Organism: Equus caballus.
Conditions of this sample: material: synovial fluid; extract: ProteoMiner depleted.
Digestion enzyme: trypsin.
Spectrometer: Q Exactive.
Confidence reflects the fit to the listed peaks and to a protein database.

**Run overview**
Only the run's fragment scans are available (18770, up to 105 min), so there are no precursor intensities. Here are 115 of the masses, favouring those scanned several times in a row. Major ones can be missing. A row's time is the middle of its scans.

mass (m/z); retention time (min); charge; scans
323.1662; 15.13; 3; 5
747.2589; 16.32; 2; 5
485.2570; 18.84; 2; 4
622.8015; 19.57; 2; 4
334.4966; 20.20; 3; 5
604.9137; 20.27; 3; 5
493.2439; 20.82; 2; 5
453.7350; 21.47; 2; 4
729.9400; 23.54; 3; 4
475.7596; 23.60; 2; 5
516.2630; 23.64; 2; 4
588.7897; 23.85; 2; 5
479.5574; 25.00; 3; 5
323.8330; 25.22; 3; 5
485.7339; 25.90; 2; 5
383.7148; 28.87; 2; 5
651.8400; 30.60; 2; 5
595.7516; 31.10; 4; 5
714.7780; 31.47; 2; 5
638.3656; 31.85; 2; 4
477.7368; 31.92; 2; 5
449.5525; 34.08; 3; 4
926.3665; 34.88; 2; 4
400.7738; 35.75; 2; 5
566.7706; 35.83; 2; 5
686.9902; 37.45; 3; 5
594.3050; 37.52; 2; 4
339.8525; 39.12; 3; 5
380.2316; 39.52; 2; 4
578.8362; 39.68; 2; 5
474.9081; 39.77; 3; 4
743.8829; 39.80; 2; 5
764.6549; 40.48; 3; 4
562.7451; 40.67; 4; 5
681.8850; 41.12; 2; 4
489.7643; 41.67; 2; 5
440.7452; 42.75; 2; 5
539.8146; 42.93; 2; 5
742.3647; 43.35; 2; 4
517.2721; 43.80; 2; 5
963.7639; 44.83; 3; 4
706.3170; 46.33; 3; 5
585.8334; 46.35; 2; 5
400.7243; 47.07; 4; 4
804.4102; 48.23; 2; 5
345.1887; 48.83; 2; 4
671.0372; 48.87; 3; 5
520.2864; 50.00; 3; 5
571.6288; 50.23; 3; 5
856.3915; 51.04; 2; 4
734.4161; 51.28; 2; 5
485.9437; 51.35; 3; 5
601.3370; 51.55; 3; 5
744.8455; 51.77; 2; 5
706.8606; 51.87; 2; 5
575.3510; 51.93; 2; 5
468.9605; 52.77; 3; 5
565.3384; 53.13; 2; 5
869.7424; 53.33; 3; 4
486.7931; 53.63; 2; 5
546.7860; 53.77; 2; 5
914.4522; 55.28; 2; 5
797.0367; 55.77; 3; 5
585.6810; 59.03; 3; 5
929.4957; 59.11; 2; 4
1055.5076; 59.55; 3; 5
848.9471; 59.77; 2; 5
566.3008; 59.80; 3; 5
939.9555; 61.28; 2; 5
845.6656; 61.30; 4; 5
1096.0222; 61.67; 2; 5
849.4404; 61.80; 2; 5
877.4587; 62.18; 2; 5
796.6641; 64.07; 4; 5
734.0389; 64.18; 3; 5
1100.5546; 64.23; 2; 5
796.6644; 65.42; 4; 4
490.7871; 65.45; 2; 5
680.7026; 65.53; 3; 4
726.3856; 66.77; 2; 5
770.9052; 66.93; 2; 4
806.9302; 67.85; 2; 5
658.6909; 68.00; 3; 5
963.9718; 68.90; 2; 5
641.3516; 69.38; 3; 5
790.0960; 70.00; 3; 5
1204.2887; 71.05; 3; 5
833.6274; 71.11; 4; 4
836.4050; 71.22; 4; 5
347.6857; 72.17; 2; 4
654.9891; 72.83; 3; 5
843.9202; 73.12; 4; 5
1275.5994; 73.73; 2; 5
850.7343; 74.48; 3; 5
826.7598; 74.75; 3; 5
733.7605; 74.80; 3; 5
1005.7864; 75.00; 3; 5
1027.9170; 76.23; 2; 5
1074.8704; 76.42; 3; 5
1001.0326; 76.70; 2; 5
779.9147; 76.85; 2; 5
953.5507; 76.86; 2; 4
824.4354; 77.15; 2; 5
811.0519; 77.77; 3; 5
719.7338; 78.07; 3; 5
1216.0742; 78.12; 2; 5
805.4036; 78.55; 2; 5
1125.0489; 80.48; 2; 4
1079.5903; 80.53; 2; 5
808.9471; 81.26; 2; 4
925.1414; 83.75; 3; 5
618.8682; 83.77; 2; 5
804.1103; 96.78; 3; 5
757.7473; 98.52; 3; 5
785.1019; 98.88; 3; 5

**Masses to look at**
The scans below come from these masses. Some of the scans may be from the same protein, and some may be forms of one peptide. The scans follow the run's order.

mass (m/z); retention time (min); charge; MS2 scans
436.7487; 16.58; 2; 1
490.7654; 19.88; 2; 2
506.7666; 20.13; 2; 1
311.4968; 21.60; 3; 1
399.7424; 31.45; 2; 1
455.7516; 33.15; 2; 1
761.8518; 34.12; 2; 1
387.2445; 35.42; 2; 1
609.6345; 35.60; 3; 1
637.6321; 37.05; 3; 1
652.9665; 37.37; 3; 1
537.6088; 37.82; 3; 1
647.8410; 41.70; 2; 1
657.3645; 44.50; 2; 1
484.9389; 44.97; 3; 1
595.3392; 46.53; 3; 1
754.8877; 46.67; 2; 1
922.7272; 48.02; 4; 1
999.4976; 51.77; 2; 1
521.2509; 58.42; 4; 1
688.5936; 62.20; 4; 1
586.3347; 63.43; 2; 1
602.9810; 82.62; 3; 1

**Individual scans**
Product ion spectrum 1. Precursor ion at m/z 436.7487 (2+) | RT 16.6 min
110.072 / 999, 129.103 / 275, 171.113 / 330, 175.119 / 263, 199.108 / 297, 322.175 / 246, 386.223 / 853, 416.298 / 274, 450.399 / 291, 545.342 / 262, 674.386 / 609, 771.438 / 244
Fragment matches: 129.103 is y1-18, 171.113 is a2, 199.108 is b2, 386.223 is y6^2, 416.298 is y3, 545.342 is y4, 674.386 is y5, 771.438 is y6
Match: TPEEIRK [65%] or TPEKELR [15%] or TPEEKIR [5%] or something else [15%]
The evidence is split between these peptides.

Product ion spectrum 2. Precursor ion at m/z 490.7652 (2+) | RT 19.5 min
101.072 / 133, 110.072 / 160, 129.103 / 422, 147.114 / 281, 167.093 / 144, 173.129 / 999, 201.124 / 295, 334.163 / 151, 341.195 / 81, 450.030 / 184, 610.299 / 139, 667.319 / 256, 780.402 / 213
Fragment matches: 110.072 is Imm-H, 129.103 is y1-18, 147.114 is y1, 173.129 is a2, 201.124 is b2, 334.163 is y6^2, 341.195 is y2, 610.299 is y5, 667.319 is y6, 780.402 is y7
Match: TVIGPDGH[+57.0215]K [60%] or TVIGPD[+57.0215]GHK [10%] or something else [30%]
Same sequence; the site is what is uncertain.
From: Fibrinogen alpha chain (FGA, A0A3Q2HTG2), if the peptide is right

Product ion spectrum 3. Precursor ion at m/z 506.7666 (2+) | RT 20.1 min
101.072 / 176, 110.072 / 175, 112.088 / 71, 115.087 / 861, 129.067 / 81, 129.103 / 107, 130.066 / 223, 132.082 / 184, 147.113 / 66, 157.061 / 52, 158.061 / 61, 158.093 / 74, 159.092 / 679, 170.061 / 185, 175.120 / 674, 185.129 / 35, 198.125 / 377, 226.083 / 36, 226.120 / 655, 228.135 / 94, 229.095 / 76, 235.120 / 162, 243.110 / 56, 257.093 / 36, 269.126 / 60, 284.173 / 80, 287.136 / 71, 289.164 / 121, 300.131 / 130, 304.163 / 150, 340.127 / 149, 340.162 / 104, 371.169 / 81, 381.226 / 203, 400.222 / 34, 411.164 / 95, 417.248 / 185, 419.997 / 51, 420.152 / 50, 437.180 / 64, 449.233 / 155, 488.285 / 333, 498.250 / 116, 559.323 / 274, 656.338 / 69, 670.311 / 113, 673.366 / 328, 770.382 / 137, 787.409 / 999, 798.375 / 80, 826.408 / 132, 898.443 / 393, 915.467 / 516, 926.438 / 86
Fragment matches: 101.072 is Imm-Q, 112.088 is Imm-R-17, 158.093 is y1-17, 175.120 is y1, 185.129 is AL internal, 198.125 is a2, 226.120 is b2, 229.095 is NN internal, 243.110 is QN internal, 287.136 is y2-17, 300.131 is NNA internal, 304.163 is y2, 340.162 is b3, 371.169 is NNAA internal, 400.222 is y3-17, 417.248 is y3, 437.180 is b4-17, 449.233 is y8-18^2, 488.285 is y4, 498.250 is precursor-17^2, 559.323 is y5, 656.338 is y6-17, 673.366 is y6, 770.382 is y7-17, 787.409 is y7, 898.443 is y8-17, 915.467 is y8
Match: PQNNAALER [99%]
From: Chloride intracellular channel protein (CLIC5, A0A3Q2I8W6)

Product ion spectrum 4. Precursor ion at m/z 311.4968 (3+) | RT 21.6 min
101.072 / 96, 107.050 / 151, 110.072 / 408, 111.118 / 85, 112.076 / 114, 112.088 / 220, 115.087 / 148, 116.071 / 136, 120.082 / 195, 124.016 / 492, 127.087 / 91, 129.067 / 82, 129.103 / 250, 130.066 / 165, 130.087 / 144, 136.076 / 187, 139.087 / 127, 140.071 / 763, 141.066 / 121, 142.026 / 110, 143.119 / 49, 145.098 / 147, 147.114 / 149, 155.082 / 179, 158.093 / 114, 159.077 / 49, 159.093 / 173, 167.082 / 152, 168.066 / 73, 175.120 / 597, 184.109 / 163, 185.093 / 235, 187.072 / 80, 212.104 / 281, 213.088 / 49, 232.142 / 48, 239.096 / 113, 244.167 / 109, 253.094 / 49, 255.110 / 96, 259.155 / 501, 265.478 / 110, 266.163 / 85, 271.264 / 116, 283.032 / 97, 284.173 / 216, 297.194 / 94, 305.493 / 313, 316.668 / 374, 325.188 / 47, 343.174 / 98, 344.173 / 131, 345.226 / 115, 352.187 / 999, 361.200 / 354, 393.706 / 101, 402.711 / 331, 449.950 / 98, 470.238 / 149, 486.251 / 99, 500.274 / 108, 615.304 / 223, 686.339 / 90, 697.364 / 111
Fragment matches: 101.072 is a1, 112.088 is Imm-R-17, 158.093 is y1-17, 159.077 is AD-28 internal, 159.093 is Imm-W, 175.120 is y1, 187.072 is AD internal, 212.104 is b2-18, 213.088 is b2-17, 259.155 is y3^2, 305.493 is precursor-18^3, 316.668 is y4^2, 343.174 is ADR internal, 344.173 is y2-17, 352.187 is y5^2, 361.200 is y2, 393.706 is y6-18^2, 402.711 is y6^2, 500.274 is y3-17, 615.304 is y4-17, 686.339 is y5-17
Match: QTADRWR [99%]
From: Heat shock protein beta-1 (HSPB1, A0A3Q2GTN6)

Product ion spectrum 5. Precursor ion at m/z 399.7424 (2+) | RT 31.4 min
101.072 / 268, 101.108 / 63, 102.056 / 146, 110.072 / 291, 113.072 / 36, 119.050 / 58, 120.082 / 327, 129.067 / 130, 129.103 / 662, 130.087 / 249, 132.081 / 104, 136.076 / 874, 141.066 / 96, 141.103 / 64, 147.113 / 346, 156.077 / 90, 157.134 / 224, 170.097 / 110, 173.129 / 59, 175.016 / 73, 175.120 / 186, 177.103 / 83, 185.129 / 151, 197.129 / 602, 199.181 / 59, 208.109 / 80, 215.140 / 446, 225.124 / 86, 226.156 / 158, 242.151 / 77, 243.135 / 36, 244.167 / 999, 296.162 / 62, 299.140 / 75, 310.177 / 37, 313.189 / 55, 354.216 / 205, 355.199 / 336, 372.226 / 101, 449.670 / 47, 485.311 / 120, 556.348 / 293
Fragment matches: 101.072 is Imm-Q, 101.108 is Imm-K, 102.056 is a1, 129.103 is y1-18, 130.087 is y1-17, 147.113 is y1, 215.140 is a2, 225.124 is b2-18, 226.156 is y2-18, 243.135 is b2, 244.167 is y2, 296.162 is b3-18, 313.189 is ALQ internal, 354.216 is y3-18, 355.199 is y3-17, 372.226 is y3, 485.311 is y4, 556.348 is y5
Match: ELALQPK [90%]
From: Glycine--tRNA ligase (GARS1, F7CMB4)

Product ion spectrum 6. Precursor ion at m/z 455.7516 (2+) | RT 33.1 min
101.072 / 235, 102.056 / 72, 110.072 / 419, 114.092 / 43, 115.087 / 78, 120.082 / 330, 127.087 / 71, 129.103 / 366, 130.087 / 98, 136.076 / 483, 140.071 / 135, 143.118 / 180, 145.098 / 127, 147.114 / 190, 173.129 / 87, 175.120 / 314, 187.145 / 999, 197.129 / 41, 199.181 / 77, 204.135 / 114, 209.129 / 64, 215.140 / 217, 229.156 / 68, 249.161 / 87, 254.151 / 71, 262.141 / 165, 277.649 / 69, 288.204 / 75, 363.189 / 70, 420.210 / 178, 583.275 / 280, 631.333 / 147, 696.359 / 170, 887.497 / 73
Fragment matches: 129.103 is y1-18, 130.087 is y1-17, 136.076 is Imm-Y, 147.114 is y1, 187.145 is a2, 197.129 is b2-18, 215.140 is b2, 262.141 is y2, 363.189 is y3, 420.210 is y4, 583.275 is y5, 696.359 is y6
Match: TLIYGTN[+0.9840]K [99%]
From: Immmunoglobulin lambda light chain variable region (IGL, A0A0A1E6E8)

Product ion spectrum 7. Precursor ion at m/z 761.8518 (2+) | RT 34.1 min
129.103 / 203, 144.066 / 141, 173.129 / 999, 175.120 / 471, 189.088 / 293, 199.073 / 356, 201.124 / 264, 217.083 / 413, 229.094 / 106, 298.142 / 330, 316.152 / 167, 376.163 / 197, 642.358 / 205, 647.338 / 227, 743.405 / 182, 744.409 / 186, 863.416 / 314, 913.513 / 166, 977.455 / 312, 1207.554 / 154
Fragment matches: 173.129 is a2, 175.120 is y1, 189.088 is DT-28 internal, 199.073 is DT-18 internal, 201.124 is b2, 217.083 is DT internal, 298.142 is b3-18, 316.152 is b3, 647.338 is y5, 863.416 is y7, 977.455 is y8, 1207.554 is y10
Match: SLDTENSETELER [99%]
From: Shootin-1 (SHTN1, A0A9L0SHK6)

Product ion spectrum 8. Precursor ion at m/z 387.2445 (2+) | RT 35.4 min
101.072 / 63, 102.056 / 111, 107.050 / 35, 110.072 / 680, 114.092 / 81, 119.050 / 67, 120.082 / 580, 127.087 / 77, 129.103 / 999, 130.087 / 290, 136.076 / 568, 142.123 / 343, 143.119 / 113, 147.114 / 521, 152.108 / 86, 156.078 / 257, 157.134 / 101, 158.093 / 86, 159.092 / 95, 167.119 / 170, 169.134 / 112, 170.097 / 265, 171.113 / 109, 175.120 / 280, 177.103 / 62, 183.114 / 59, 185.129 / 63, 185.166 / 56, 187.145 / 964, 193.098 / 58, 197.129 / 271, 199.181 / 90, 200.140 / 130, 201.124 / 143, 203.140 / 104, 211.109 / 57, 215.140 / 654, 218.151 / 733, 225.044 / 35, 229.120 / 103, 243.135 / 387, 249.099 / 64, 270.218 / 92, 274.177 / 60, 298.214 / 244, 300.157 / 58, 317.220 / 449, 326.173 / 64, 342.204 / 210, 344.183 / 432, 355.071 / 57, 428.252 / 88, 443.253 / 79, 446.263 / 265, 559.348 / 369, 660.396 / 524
Fragment matches: 102.056 is Imm-E, 129.103 is y1-18, 130.087 is y1-17, 143.119 is VA-28 internal, 147.114 is y1, 171.113 is VA internal, 187.145 is a2, 197.129 is b2-18, 200.140 is y2-18, 201.124 is y2-17, 211.109 is EV-18 internal, 215.140 is b2, 218.151 is y2, 229.120 is EV internal, 243.135 is LE internal, 300.157 is EVA internal, 317.220 is y3, 326.173 is TLE-18 internal, 342.204 is LEV internal, 344.183 is TLE internal, 428.252 is y4-18, 443.253 is TLEV internal, 446.263 is y4, 559.348 is y5, 660.396 is y6
Match: ITLEVAK [99%]
From: V-type proton ATPase catalytic subunit A (ATP6V1A, F6YBT5)

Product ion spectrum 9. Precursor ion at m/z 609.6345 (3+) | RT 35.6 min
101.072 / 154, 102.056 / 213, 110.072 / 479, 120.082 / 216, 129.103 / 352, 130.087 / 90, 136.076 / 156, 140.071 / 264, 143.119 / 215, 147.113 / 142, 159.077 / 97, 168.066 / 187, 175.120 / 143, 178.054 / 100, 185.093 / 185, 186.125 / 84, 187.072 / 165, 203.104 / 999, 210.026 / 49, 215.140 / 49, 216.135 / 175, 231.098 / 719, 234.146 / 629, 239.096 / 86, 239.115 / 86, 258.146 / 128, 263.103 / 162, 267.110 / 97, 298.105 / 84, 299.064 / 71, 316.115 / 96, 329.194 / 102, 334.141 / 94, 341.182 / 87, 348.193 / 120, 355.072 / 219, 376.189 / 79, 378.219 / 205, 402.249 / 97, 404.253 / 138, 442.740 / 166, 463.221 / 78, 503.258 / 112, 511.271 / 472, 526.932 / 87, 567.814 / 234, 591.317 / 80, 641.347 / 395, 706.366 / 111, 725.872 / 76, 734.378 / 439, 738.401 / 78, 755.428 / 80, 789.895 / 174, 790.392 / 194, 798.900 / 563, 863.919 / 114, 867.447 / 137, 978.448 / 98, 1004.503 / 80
Fragment matches: 102.056 is Imm-E, 110.072 is Imm-H, 120.082 is Imm-F, 159.077 is EG-28 internal, 175.120 is y1, 187.072 is EG internal, 203.104 is a2, 231.098 is b2, 239.115 is HE-28 internal, 267.110 is HE internal, 298.105 is EEG-18 internal, 316.115 is EEG internal, 329.194 is y3, 334.141 is GEF internal, 378.219 is y8^2, 442.740 is y9^2, 511.271 is y10^2, 567.814 is y11^2, 641.347 is y12^2, 725.872 is y14-17^2, 734.378 is y14^2, 738.401 is y8-17, 755.428 is y8, 789.895 is y15-18^2, 790.392 is y15-17^2, 798.900 is y15^2, 867.447 is y9-17, 1004.503 is y10-17
Match: TEEGEFLHEGGGVRGPR [99%]
From: Fibrinogen alpha chain (FGA, A0A3Q2HTG2)

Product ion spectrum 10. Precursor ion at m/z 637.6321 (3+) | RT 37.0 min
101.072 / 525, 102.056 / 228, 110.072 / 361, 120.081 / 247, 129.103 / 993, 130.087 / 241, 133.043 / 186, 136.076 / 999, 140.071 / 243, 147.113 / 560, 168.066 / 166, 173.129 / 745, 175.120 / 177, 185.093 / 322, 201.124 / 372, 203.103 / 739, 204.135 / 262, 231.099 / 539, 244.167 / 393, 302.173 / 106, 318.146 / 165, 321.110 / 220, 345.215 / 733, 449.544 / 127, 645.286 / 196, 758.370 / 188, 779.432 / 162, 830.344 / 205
Fragment matches: 102.056 is Imm-E, 110.072 is Imm-H, 129.103 is y1-18, 130.087 is y1-17, 133.043 is Imm-C(cam), 147.113 is y1, 203.103 is a2, 231.099 is b2, 244.167 is y2, 302.173 is SLT internal, 345.215 is y3
Match: TEEVEC[+57.0215]HTHGWSLTPK [90%]
From: Coagulation factor XIII B chain (F13B, A0A9L0S2P1)

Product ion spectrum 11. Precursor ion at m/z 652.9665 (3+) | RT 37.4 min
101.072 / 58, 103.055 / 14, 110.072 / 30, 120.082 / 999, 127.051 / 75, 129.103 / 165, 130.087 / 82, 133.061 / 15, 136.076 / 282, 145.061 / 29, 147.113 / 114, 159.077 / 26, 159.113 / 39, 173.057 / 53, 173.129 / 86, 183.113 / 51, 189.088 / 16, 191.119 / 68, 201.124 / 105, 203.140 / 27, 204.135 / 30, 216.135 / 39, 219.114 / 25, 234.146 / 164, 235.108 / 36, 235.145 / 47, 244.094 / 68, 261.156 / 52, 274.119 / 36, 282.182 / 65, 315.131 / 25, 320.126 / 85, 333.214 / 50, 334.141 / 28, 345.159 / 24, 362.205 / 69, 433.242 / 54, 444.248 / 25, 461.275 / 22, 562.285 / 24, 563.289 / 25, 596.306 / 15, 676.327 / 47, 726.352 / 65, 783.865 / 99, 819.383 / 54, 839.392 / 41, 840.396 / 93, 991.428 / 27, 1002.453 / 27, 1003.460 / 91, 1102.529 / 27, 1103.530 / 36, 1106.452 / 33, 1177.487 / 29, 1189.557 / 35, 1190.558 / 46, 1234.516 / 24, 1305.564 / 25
Fragment matches: 101.072 is Imm-Q, 120.082 is Imm-F, 129.103 is y1-18, 130.087 is y1-17, 145.061 is a2, 147.113 is y1, 173.057 is b2, 191.119 is FA-28 internal, 216.135 is y2-18, 219.114 is FA internal, 234.146 is y2, 244.094 is N[+0.9840]Q internal, 315.131 is ADAG internal, 320.126 is b3, 333.214 is y3, 334.141 is DFA internal, 444.248 is y4-17, 461.275 is y4, 726.352 is y13^2, 783.865 is y14^2, 819.383 is y15^2, 1234.516 is b12
Match: GDFADAGNRDNTFN[+0.9840]QVSK [75%] or GDFADAGN[+0.9840]RDNTFNQVSK [10%] or GDFADAGNRDN[+0.9840]TFNQVSK [10%]
Same sequence; the site is what is uncertain.
From: Fibrinogen alpha chain (FGA, A0A3Q2HTG2)

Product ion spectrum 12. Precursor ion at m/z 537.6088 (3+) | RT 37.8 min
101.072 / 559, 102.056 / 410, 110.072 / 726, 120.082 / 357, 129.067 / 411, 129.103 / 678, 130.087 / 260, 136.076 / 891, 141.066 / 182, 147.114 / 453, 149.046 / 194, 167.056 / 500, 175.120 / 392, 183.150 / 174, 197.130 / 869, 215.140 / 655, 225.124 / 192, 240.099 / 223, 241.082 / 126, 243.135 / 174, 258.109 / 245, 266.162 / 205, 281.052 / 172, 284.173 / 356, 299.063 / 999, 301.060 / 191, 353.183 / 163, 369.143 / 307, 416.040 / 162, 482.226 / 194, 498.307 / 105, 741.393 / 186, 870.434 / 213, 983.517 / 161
Fragment matches: 101.072 is Imm-Q, 102.056 is a1, 110.072 is Imm-H, 129.103 is y1-18, 130.087 is y1-17, 147.114 is y1, 215.140 is a2, 225.124 is b2-18, 243.135 is b2, 266.162 is y2-18, 284.173 is y2, 353.183 is b3-18, 482.226 is b4-18, 498.307 is y4, 741.393 is y6, 983.517 is y8
Match: ELQEQLENETLHK [99%]
From: Shootin-1 (SHTN1, A0A9L0SHK6)

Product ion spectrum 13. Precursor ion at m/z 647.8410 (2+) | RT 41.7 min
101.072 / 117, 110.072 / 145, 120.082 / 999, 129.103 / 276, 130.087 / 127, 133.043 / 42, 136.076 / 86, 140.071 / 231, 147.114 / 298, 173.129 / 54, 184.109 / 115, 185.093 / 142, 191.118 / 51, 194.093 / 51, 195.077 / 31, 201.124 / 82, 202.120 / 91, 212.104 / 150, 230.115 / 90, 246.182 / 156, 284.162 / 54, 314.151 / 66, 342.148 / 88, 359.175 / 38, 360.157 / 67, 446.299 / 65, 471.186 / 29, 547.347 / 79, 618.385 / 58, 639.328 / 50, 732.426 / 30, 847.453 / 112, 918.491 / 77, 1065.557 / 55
Fragment matches: 101.072 is a1, 120.082 is Imm-F, 129.103 is y1-18, 130.087 is y1-17, 147.114 is y1, 173.129 is SI-28 internal, 201.124 is SI internal, 202.120 is a2, 212.104 is b2-18, 230.115 is b2, 246.182 is y2, 359.175 is b3-18, 360.157 is b3-17, 446.299 is y4, 547.347 is y5, 618.385 is y6, 639.328 is precursor-17^2, 732.426 is y7, 847.453 is y8, 918.491 is y9, 1065.557 is y10
Match: QTFADNATSIVK [99%]
From: IQ motif containing GTPase activating protein 2 (IQGAP2, F6V6L8)

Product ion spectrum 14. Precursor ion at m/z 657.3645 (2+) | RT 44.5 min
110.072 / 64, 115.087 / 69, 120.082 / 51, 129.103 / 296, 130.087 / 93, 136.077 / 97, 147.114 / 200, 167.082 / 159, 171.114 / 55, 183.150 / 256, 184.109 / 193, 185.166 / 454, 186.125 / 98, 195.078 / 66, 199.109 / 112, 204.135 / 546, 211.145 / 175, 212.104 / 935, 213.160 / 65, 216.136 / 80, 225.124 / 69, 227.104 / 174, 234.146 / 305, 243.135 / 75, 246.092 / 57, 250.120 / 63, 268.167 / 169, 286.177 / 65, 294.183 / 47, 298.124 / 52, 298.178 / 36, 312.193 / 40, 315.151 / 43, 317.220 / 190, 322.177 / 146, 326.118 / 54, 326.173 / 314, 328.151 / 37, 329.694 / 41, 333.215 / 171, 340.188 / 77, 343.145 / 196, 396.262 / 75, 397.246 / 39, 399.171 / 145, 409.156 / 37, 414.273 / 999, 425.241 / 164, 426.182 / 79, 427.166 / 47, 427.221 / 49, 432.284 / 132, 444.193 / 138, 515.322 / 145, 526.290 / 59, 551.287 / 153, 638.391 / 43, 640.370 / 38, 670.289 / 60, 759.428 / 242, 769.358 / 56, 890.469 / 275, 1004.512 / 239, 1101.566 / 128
Fragment matches: 129.103 is y1-18, 130.087 is y1-17, 147.114 is y1, 185.166 is a2, 213.160 is b2, 216.136 is y2-18, 234.146 is y2, 268.167 is VVS-18 internal, 286.177 is VVS internal, 326.173 is PEV internal, 328.151 is TPE internal, 329.694 is y6^2, 333.215 is y3, 343.145 is PNM internal, 414.273 is y4-18, 425.241 is PEVV internal, 427.221 is TPEV internal, 432.284 is y4, 444.193 is PNMT internal, 551.287 is y10^2, 640.370 is y6-18, 670.289 is PNMTPE internal, 759.428 is y7, 890.469 is y8, 1004.512 is y9, 1101.566 is y10
Match: LVPNMTPEVVSK [99%]
From: Cytosolic non-specific dipeptidase (CNDP2, F7B5P1)

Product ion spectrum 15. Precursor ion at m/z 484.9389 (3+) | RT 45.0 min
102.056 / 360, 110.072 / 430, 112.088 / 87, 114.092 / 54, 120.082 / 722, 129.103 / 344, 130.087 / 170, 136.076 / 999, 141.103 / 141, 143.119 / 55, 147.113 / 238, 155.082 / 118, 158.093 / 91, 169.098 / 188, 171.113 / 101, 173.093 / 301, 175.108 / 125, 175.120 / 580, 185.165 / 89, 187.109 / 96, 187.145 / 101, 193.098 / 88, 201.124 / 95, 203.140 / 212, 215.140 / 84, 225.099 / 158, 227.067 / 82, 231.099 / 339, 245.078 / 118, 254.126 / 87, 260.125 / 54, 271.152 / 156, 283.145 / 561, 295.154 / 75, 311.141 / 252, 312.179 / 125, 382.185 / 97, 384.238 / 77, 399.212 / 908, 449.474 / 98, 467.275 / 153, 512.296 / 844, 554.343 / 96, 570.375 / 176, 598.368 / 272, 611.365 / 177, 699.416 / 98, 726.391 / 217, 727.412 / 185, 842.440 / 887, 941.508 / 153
Fragment matches: 102.056 is Imm-E, 110.072 is Imm-H, 112.088 is Imm-R-17, 158.093 is y1-17, 175.120 is y1, 187.145 is IT-28 internal, 201.124 is IS internal, 215.140 is IT internal, 225.099 is SH internal, 227.067 is ED-18 internal, 245.078 is ED internal, 254.126 is b2-17, 271.152 is b2, 295.154 is y2-17, 312.179 is y2, 382.185 is y3-17, 384.238 is b3, 399.212 is y3, 467.275 is b4-18, 512.296 is y4, 570.375 is a5, 598.368 is b5, 611.365 is y5, 699.416 is a6, 726.391 is y6, 727.412 is b6, 842.440 is b7, 941.508 is b8
Match: NRITLEDVISHR [99%]
From: IQ motif containing GTPase activating protein 2 (IQGAP2, F6V6L8)

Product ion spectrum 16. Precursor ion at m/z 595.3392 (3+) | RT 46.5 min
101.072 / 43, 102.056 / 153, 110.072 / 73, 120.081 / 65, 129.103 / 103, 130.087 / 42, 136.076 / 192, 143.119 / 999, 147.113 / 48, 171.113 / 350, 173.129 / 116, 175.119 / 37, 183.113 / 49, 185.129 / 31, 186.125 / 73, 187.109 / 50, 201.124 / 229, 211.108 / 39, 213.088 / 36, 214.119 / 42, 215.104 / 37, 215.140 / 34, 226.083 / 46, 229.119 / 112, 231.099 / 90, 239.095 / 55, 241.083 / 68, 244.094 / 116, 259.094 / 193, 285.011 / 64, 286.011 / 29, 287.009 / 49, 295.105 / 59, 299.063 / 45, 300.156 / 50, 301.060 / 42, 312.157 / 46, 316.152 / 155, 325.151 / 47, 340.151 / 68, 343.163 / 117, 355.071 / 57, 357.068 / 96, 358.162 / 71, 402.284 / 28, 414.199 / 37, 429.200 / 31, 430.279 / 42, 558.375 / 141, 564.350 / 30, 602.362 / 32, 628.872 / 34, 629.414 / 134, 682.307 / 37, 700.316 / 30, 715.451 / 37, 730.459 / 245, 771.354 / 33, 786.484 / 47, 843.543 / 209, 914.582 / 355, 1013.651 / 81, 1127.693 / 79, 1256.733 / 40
Fragment matches: 102.056 is Imm-E, 129.103 is y1-18, 130.087 is y1-17, 143.119 is a2, 147.113 is y1, 171.113 is b2, 185.129 is AL internal, 186.125 is NV-28 internal, 201.124 is VE-28 internal, 211.108 is VE-18 internal, 214.119 is NV internal, 215.140 is LT internal, 226.083 is EN-18 internal, 229.119 is VE internal, 231.099 is EE-28 internal, 241.083 is EE-18 internal, 244.094 is EN internal, 259.094 is EE internal, 300.156 is b3, 325.151 is VEN-18 internal, 340.151 is VEE-18 internal, 343.163 is VEN internal, 358.162 is VEE internal, 402.284 is y3, 414.199 is ENVA internal, 429.200 is b4, 558.375 is y5, 564.350 is y11^2, 628.872 is y12^2, 629.414 is y6, 730.459 is y7, 771.354 is b7, 843.543 is y8, 914.582 is y9, 1013.651 is y10, 1127.693 is y11, 1256.733 is y12
Match: AVEEVENVALTAGVVRK [99%]
From: Gamma-synuclein (SNCG, A0A9L0RMF5)

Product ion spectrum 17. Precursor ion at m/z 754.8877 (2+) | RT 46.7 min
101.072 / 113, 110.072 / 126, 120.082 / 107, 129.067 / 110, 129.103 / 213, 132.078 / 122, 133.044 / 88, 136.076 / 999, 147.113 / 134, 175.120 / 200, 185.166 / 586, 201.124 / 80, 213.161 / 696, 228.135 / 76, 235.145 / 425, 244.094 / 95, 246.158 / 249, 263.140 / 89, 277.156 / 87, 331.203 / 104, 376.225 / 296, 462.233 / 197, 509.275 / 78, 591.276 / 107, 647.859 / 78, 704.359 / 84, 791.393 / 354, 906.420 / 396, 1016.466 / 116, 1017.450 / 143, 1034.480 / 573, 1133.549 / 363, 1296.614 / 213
Fragment matches: 101.072 is Imm-Q, 136.076 is Imm-Y, 175.120 is y1, 185.166 is a2, 201.124 is SL internal, 213.161 is b2, 228.135 is VQ internal, 235.145 is YV-28 internal, 244.094 is QD internal, 246.158 is y2, 263.140 is YV internal, 277.156 is LY internal, 376.225 is b3, 462.233 is y4, 591.276 is y5, 704.359 is y6, 791.393 is y7, 906.420 is y8, 1016.466 is y9-18, 1017.450 is y9-17, 1034.480 is y9, 1133.549 is y10, 1296.614 is y11
Match: VLYVQDSLESEAR [99%]
From: Prolyl endopeptidase (PREP, F6YNM7)

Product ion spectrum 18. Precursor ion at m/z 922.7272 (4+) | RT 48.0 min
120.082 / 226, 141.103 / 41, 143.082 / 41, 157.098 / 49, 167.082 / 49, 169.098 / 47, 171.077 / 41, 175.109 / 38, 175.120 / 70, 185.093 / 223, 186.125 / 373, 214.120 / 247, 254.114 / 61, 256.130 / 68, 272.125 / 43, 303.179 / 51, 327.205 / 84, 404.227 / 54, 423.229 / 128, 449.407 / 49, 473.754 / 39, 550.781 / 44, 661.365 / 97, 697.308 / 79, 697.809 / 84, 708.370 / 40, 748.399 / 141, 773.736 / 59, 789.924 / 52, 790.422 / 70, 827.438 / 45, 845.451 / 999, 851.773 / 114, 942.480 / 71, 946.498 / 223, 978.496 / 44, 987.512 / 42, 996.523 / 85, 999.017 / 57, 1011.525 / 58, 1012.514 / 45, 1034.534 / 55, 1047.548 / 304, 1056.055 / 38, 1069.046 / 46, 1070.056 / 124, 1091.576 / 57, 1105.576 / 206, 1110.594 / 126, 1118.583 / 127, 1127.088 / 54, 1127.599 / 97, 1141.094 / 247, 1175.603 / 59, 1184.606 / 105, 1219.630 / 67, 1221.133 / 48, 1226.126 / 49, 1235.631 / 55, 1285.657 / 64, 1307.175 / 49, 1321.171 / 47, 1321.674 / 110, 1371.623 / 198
Fragment matches: 120.082 is Imm-F, 141.103 is PA-28 internal, 143.082 is AA internal, 157.098 is PS-28 internal, 167.082 is PS-18 internal, 169.098 is PA internal, 175.120 is y1, 185.093 is PS internal, 186.125 is a2, 214.120 is b2, 303.179 is y3, 327.205 is b3, 404.227 is y4, 423.229 is y9^2, 473.754 is y10^2, 661.365 is y7, 748.399 is y8, 789.924 is b16^2, 790.422 is b16^2 isotope, 827.438 is y9-18, 845.451 is y9, 946.498 is y10, 978.496 is y21^2, 987.512 is b21-18^2, 996.523 is b21^2, 1047.548 is y11, 1070.056 is b22^2, 1105.576 is b23^2, 1110.594 is b11, 1118.583 is y12, 1141.094 is b24^2, 1175.603 is b25-18^2, 1184.606 is b25^2, 1219.630 is y13, 1226.126 is b26-18^2, 1285.657 is b27^2, 1321.171 is b28^2, 1321.674 is b28^2 isotope
Match: NVLSDSRPAVAPGSARPGASTFAASTTATTPSGSLTGAR [98%]
From: Coronin (CORO1B, F7CVF5)

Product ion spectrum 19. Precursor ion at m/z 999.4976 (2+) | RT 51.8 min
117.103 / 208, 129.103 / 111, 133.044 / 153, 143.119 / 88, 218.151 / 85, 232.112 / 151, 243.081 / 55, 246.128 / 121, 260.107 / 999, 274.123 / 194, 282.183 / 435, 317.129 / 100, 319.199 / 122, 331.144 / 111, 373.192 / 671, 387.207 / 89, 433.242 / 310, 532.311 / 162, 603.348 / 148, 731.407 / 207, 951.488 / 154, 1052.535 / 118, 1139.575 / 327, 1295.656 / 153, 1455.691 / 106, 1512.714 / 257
Fragment matches: 129.103 is y1-18, 133.044 is Imm-C(cam), 218.151 is y2, 232.112 is a2, 246.128 is C[+57.0215]L-28 internal, 260.107 is b2, 274.123 is C[+57.0215]L internal, 317.129 is C[+57.0215]GV internal, 319.199 is y3, 331.144 is LGC[+57.0215] internal, 373.192 is b3, 387.207 is C[+57.0215]LL internal, 433.242 is y4, 532.311 is y5, 603.348 is y6, 731.407 is y8, 951.488 is y10, 1052.535 is y11, 1139.575 is y12, 1295.656 is y14, 1455.691 is y15, 1512.714 is y16
Match: VC[+57.0215]LLGC[+57.0215]GVSTGYGAAVNTAK [99%]
From: Alcohol dehydrogenase class-3 (ADH5, P19854)

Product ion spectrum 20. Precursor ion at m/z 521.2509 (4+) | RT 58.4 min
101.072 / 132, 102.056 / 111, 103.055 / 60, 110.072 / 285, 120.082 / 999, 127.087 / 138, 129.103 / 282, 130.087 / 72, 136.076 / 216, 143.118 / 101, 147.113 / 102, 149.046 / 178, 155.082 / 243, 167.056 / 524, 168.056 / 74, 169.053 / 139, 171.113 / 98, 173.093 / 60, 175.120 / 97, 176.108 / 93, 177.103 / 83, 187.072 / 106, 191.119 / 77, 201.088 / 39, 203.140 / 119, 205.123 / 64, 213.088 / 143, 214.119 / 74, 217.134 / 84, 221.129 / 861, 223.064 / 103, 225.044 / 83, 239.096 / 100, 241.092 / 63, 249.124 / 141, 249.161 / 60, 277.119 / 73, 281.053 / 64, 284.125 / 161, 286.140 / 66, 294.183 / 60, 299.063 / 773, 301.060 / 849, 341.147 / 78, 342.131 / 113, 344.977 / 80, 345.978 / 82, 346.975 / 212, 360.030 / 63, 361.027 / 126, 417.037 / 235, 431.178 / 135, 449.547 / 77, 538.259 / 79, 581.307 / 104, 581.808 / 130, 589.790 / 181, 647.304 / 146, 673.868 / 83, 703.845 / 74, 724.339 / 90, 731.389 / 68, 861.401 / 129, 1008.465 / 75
Fragment matches: 102.056 is Imm-E, 110.072 is Imm-H, 120.082 is Imm-F, 201.088 is y2-18, 221.129 is a2, 249.124 is b2, 284.125 is PGE internal, 286.140 is LDG internal, 341.147 is PGEG internal, 342.131 is PDE internal, 431.178 is y4, 589.790 is y10^2, 647.304 is y11^2, 703.845 is y12^2, 724.339 is y6, 861.401 is y7, 1008.465 is y8
Match: TFPGEGSLDGLFHRHPDEA [90%]
From: Fibrinogen alpha chain (FGA, A0A3Q2HTG2)

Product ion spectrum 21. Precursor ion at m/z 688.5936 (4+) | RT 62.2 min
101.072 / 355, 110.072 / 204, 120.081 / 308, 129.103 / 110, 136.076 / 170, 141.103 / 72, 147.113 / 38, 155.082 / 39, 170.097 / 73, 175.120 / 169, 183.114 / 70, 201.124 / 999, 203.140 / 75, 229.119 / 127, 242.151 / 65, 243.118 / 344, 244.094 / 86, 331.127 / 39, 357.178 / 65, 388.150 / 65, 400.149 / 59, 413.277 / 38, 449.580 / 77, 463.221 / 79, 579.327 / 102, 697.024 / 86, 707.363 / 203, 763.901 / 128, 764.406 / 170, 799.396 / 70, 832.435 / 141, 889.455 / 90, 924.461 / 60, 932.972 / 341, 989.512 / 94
Fragment matches: 101.072 is Imm-Q, 110.072 is Imm-H, 120.081 is Imm-F, 136.076 is Imm-Y, 175.120 is y1, 201.124 is a2, 229.119 is b2, 242.151 is LQ internal, 244.094 is DQ internal, 331.127 is SDQ internal, 357.178 is b3, 579.327 is y4, 707.363 is y11^2, 763.901 is y12^2, 764.406 is y12^2 isotope, 832.435 is y13^2, 889.455 is y14^2, 924.461 is y15-17^2, 932.972 is y15^2, 989.512 is y16^2
Match: DLQSSDQLSNHISSLFREDQIYR [90%]
From: Glucose-6-phosphate 1-dehydrogenase (G6PD, F7DMG5)

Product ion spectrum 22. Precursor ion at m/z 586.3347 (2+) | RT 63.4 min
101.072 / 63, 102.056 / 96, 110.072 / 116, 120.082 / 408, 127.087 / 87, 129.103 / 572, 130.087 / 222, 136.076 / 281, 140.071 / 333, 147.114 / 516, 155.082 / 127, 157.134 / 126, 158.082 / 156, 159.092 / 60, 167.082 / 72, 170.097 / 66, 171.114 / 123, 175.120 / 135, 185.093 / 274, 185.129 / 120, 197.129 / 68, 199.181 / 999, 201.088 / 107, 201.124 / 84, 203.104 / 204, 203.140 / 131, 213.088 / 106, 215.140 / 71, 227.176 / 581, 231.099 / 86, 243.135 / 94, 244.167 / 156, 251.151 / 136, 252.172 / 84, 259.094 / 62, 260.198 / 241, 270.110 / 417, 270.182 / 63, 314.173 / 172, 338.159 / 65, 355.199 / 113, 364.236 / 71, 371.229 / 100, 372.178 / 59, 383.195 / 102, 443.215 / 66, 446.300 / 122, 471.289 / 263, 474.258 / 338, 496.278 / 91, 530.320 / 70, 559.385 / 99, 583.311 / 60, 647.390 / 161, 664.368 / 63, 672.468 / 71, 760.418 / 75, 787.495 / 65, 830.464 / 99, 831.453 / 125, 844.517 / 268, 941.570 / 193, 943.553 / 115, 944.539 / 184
Fragment matches: 102.056 is a1, 129.103 is y1-18, 130.087 is y1-17, 147.114 is y1, 203.104 is a2, 213.088 is b2-18, 231.099 is b2, 260.198 is y2, 270.110 is PGD internal, 383.195 is PGDI internal, 446.300 is y4, 471.289 is y9^2, 496.278 is PGDIL internal, 559.385 is y5, 583.311 is PGDILS internal, 672.468 is y6, 787.495 is y7, 844.517 is y8, 941.570 is y9
Match: ETPGDILSVLK [99%]
From: IQ motif containing GTPase activating protein 2 (IQGAP2, F6V6L8)

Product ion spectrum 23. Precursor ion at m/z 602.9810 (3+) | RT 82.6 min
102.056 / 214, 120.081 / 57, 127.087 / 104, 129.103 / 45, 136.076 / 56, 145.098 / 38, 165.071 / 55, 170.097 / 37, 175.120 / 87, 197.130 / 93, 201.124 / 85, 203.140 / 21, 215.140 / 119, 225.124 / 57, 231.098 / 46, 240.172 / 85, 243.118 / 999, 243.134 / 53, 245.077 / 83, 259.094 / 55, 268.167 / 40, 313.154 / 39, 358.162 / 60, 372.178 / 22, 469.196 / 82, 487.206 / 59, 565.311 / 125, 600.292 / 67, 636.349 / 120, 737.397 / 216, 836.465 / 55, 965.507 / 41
Fragment matches: 102.056 is a1, 136.076 is Imm-Y, 175.120 is y1, 201.124 is VT internal, 215.140 is a2, 225.124 is b2-18, 231.098 is EE-28 internal, 243.134 is b2, 245.077 is ED internal, 259.094 is EE internal, 358.162 is IED internal, 372.178 is b3, 469.196 is b4-18, 487.206 is b4, 565.311 is y4, 600.292 is b5, 636.349 is y5, 737.397 is y6, 836.465 is y7, 965.507 is y8
Match: EIEDIIEEVTANYIR [99%]
From: IQ motif containing GTPase activating protein 2 (IQGAP2, F6V6L8)

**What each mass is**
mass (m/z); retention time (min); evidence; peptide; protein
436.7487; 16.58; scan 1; TPEEIRK (uncertain); -
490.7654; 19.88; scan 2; TVIGPDGH[+57.0215]K (uncertain); FGA, if the peptide is right
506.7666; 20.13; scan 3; PQNNAALER; CLIC5
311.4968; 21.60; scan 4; QTADRWR; HSPB1
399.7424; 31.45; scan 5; ELALQPK; GARS1
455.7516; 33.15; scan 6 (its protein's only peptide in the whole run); TLIYGTN[+0.9840]K; IGL (rests on one peptide)
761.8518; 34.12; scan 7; SLDTENSETELER; SHTN1
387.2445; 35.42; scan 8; ITLEVAK; ATP6V1A
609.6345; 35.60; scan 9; TEEGEFLHEGGGVRGPR; FGA
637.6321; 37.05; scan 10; TEEVEC[+57.0215]HTHGWSLTPK; F13B
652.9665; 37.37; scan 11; GDFADAGNRDNTFN[+0.9840]QVSK (site uncertain); FGA
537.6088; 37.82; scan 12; ELQEQLENETLHK; SHTN1
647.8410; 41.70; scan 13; QTFADNATSIVK; IQGAP2
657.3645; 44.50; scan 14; LVPNMTPEVVSK; CNDP2
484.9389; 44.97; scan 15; NRITLEDVISHR; IQGAP2
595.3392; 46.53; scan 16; AVEEVENVALTAGVVRK; SNCG
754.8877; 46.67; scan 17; VLYVQDSLESEAR; PREP
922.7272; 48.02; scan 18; NVLSDSRPAVAPGSARPGASTFAASTTATTPSGSLTGAR; CORO1B
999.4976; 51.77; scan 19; VC[+57.0215]LLGC[+57.0215]GVSTGYGAAVNTAK; ADH5
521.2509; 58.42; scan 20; TFPGEGSLDGLFHRHPDEA; FGA
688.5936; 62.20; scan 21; DLQSSDQLSNHISSLFREDQIYR; G6PD
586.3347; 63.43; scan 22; ETPGDILSVLK; IQGAP2
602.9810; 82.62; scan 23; EIEDIIEEVTANYIR; IQGAP2

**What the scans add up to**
- Scans 7 and 12: 2 peptides of Shootin-1 (SHTN1, A0A9L0SHK6). These scans cover residues 285-297 and 463-475 of its 627 residues.
- Scans 9, 11 and 20: 3 peptides of Fibrinogen alpha chain (FGA, A0A3Q2HTG2). These scans cover residues 19-35, 112-129 and 608-626 of its 733 residues. Scan 2 may belong here too.
- Scans 13, 15, 22 and 23: 4 peptides of IQ motif containing GTPase activating protein 2 (IQGAP2, F6V6L8). These scans cover residues 550-560, 638-652, 714-725 and 837-848 of its 1574 residues.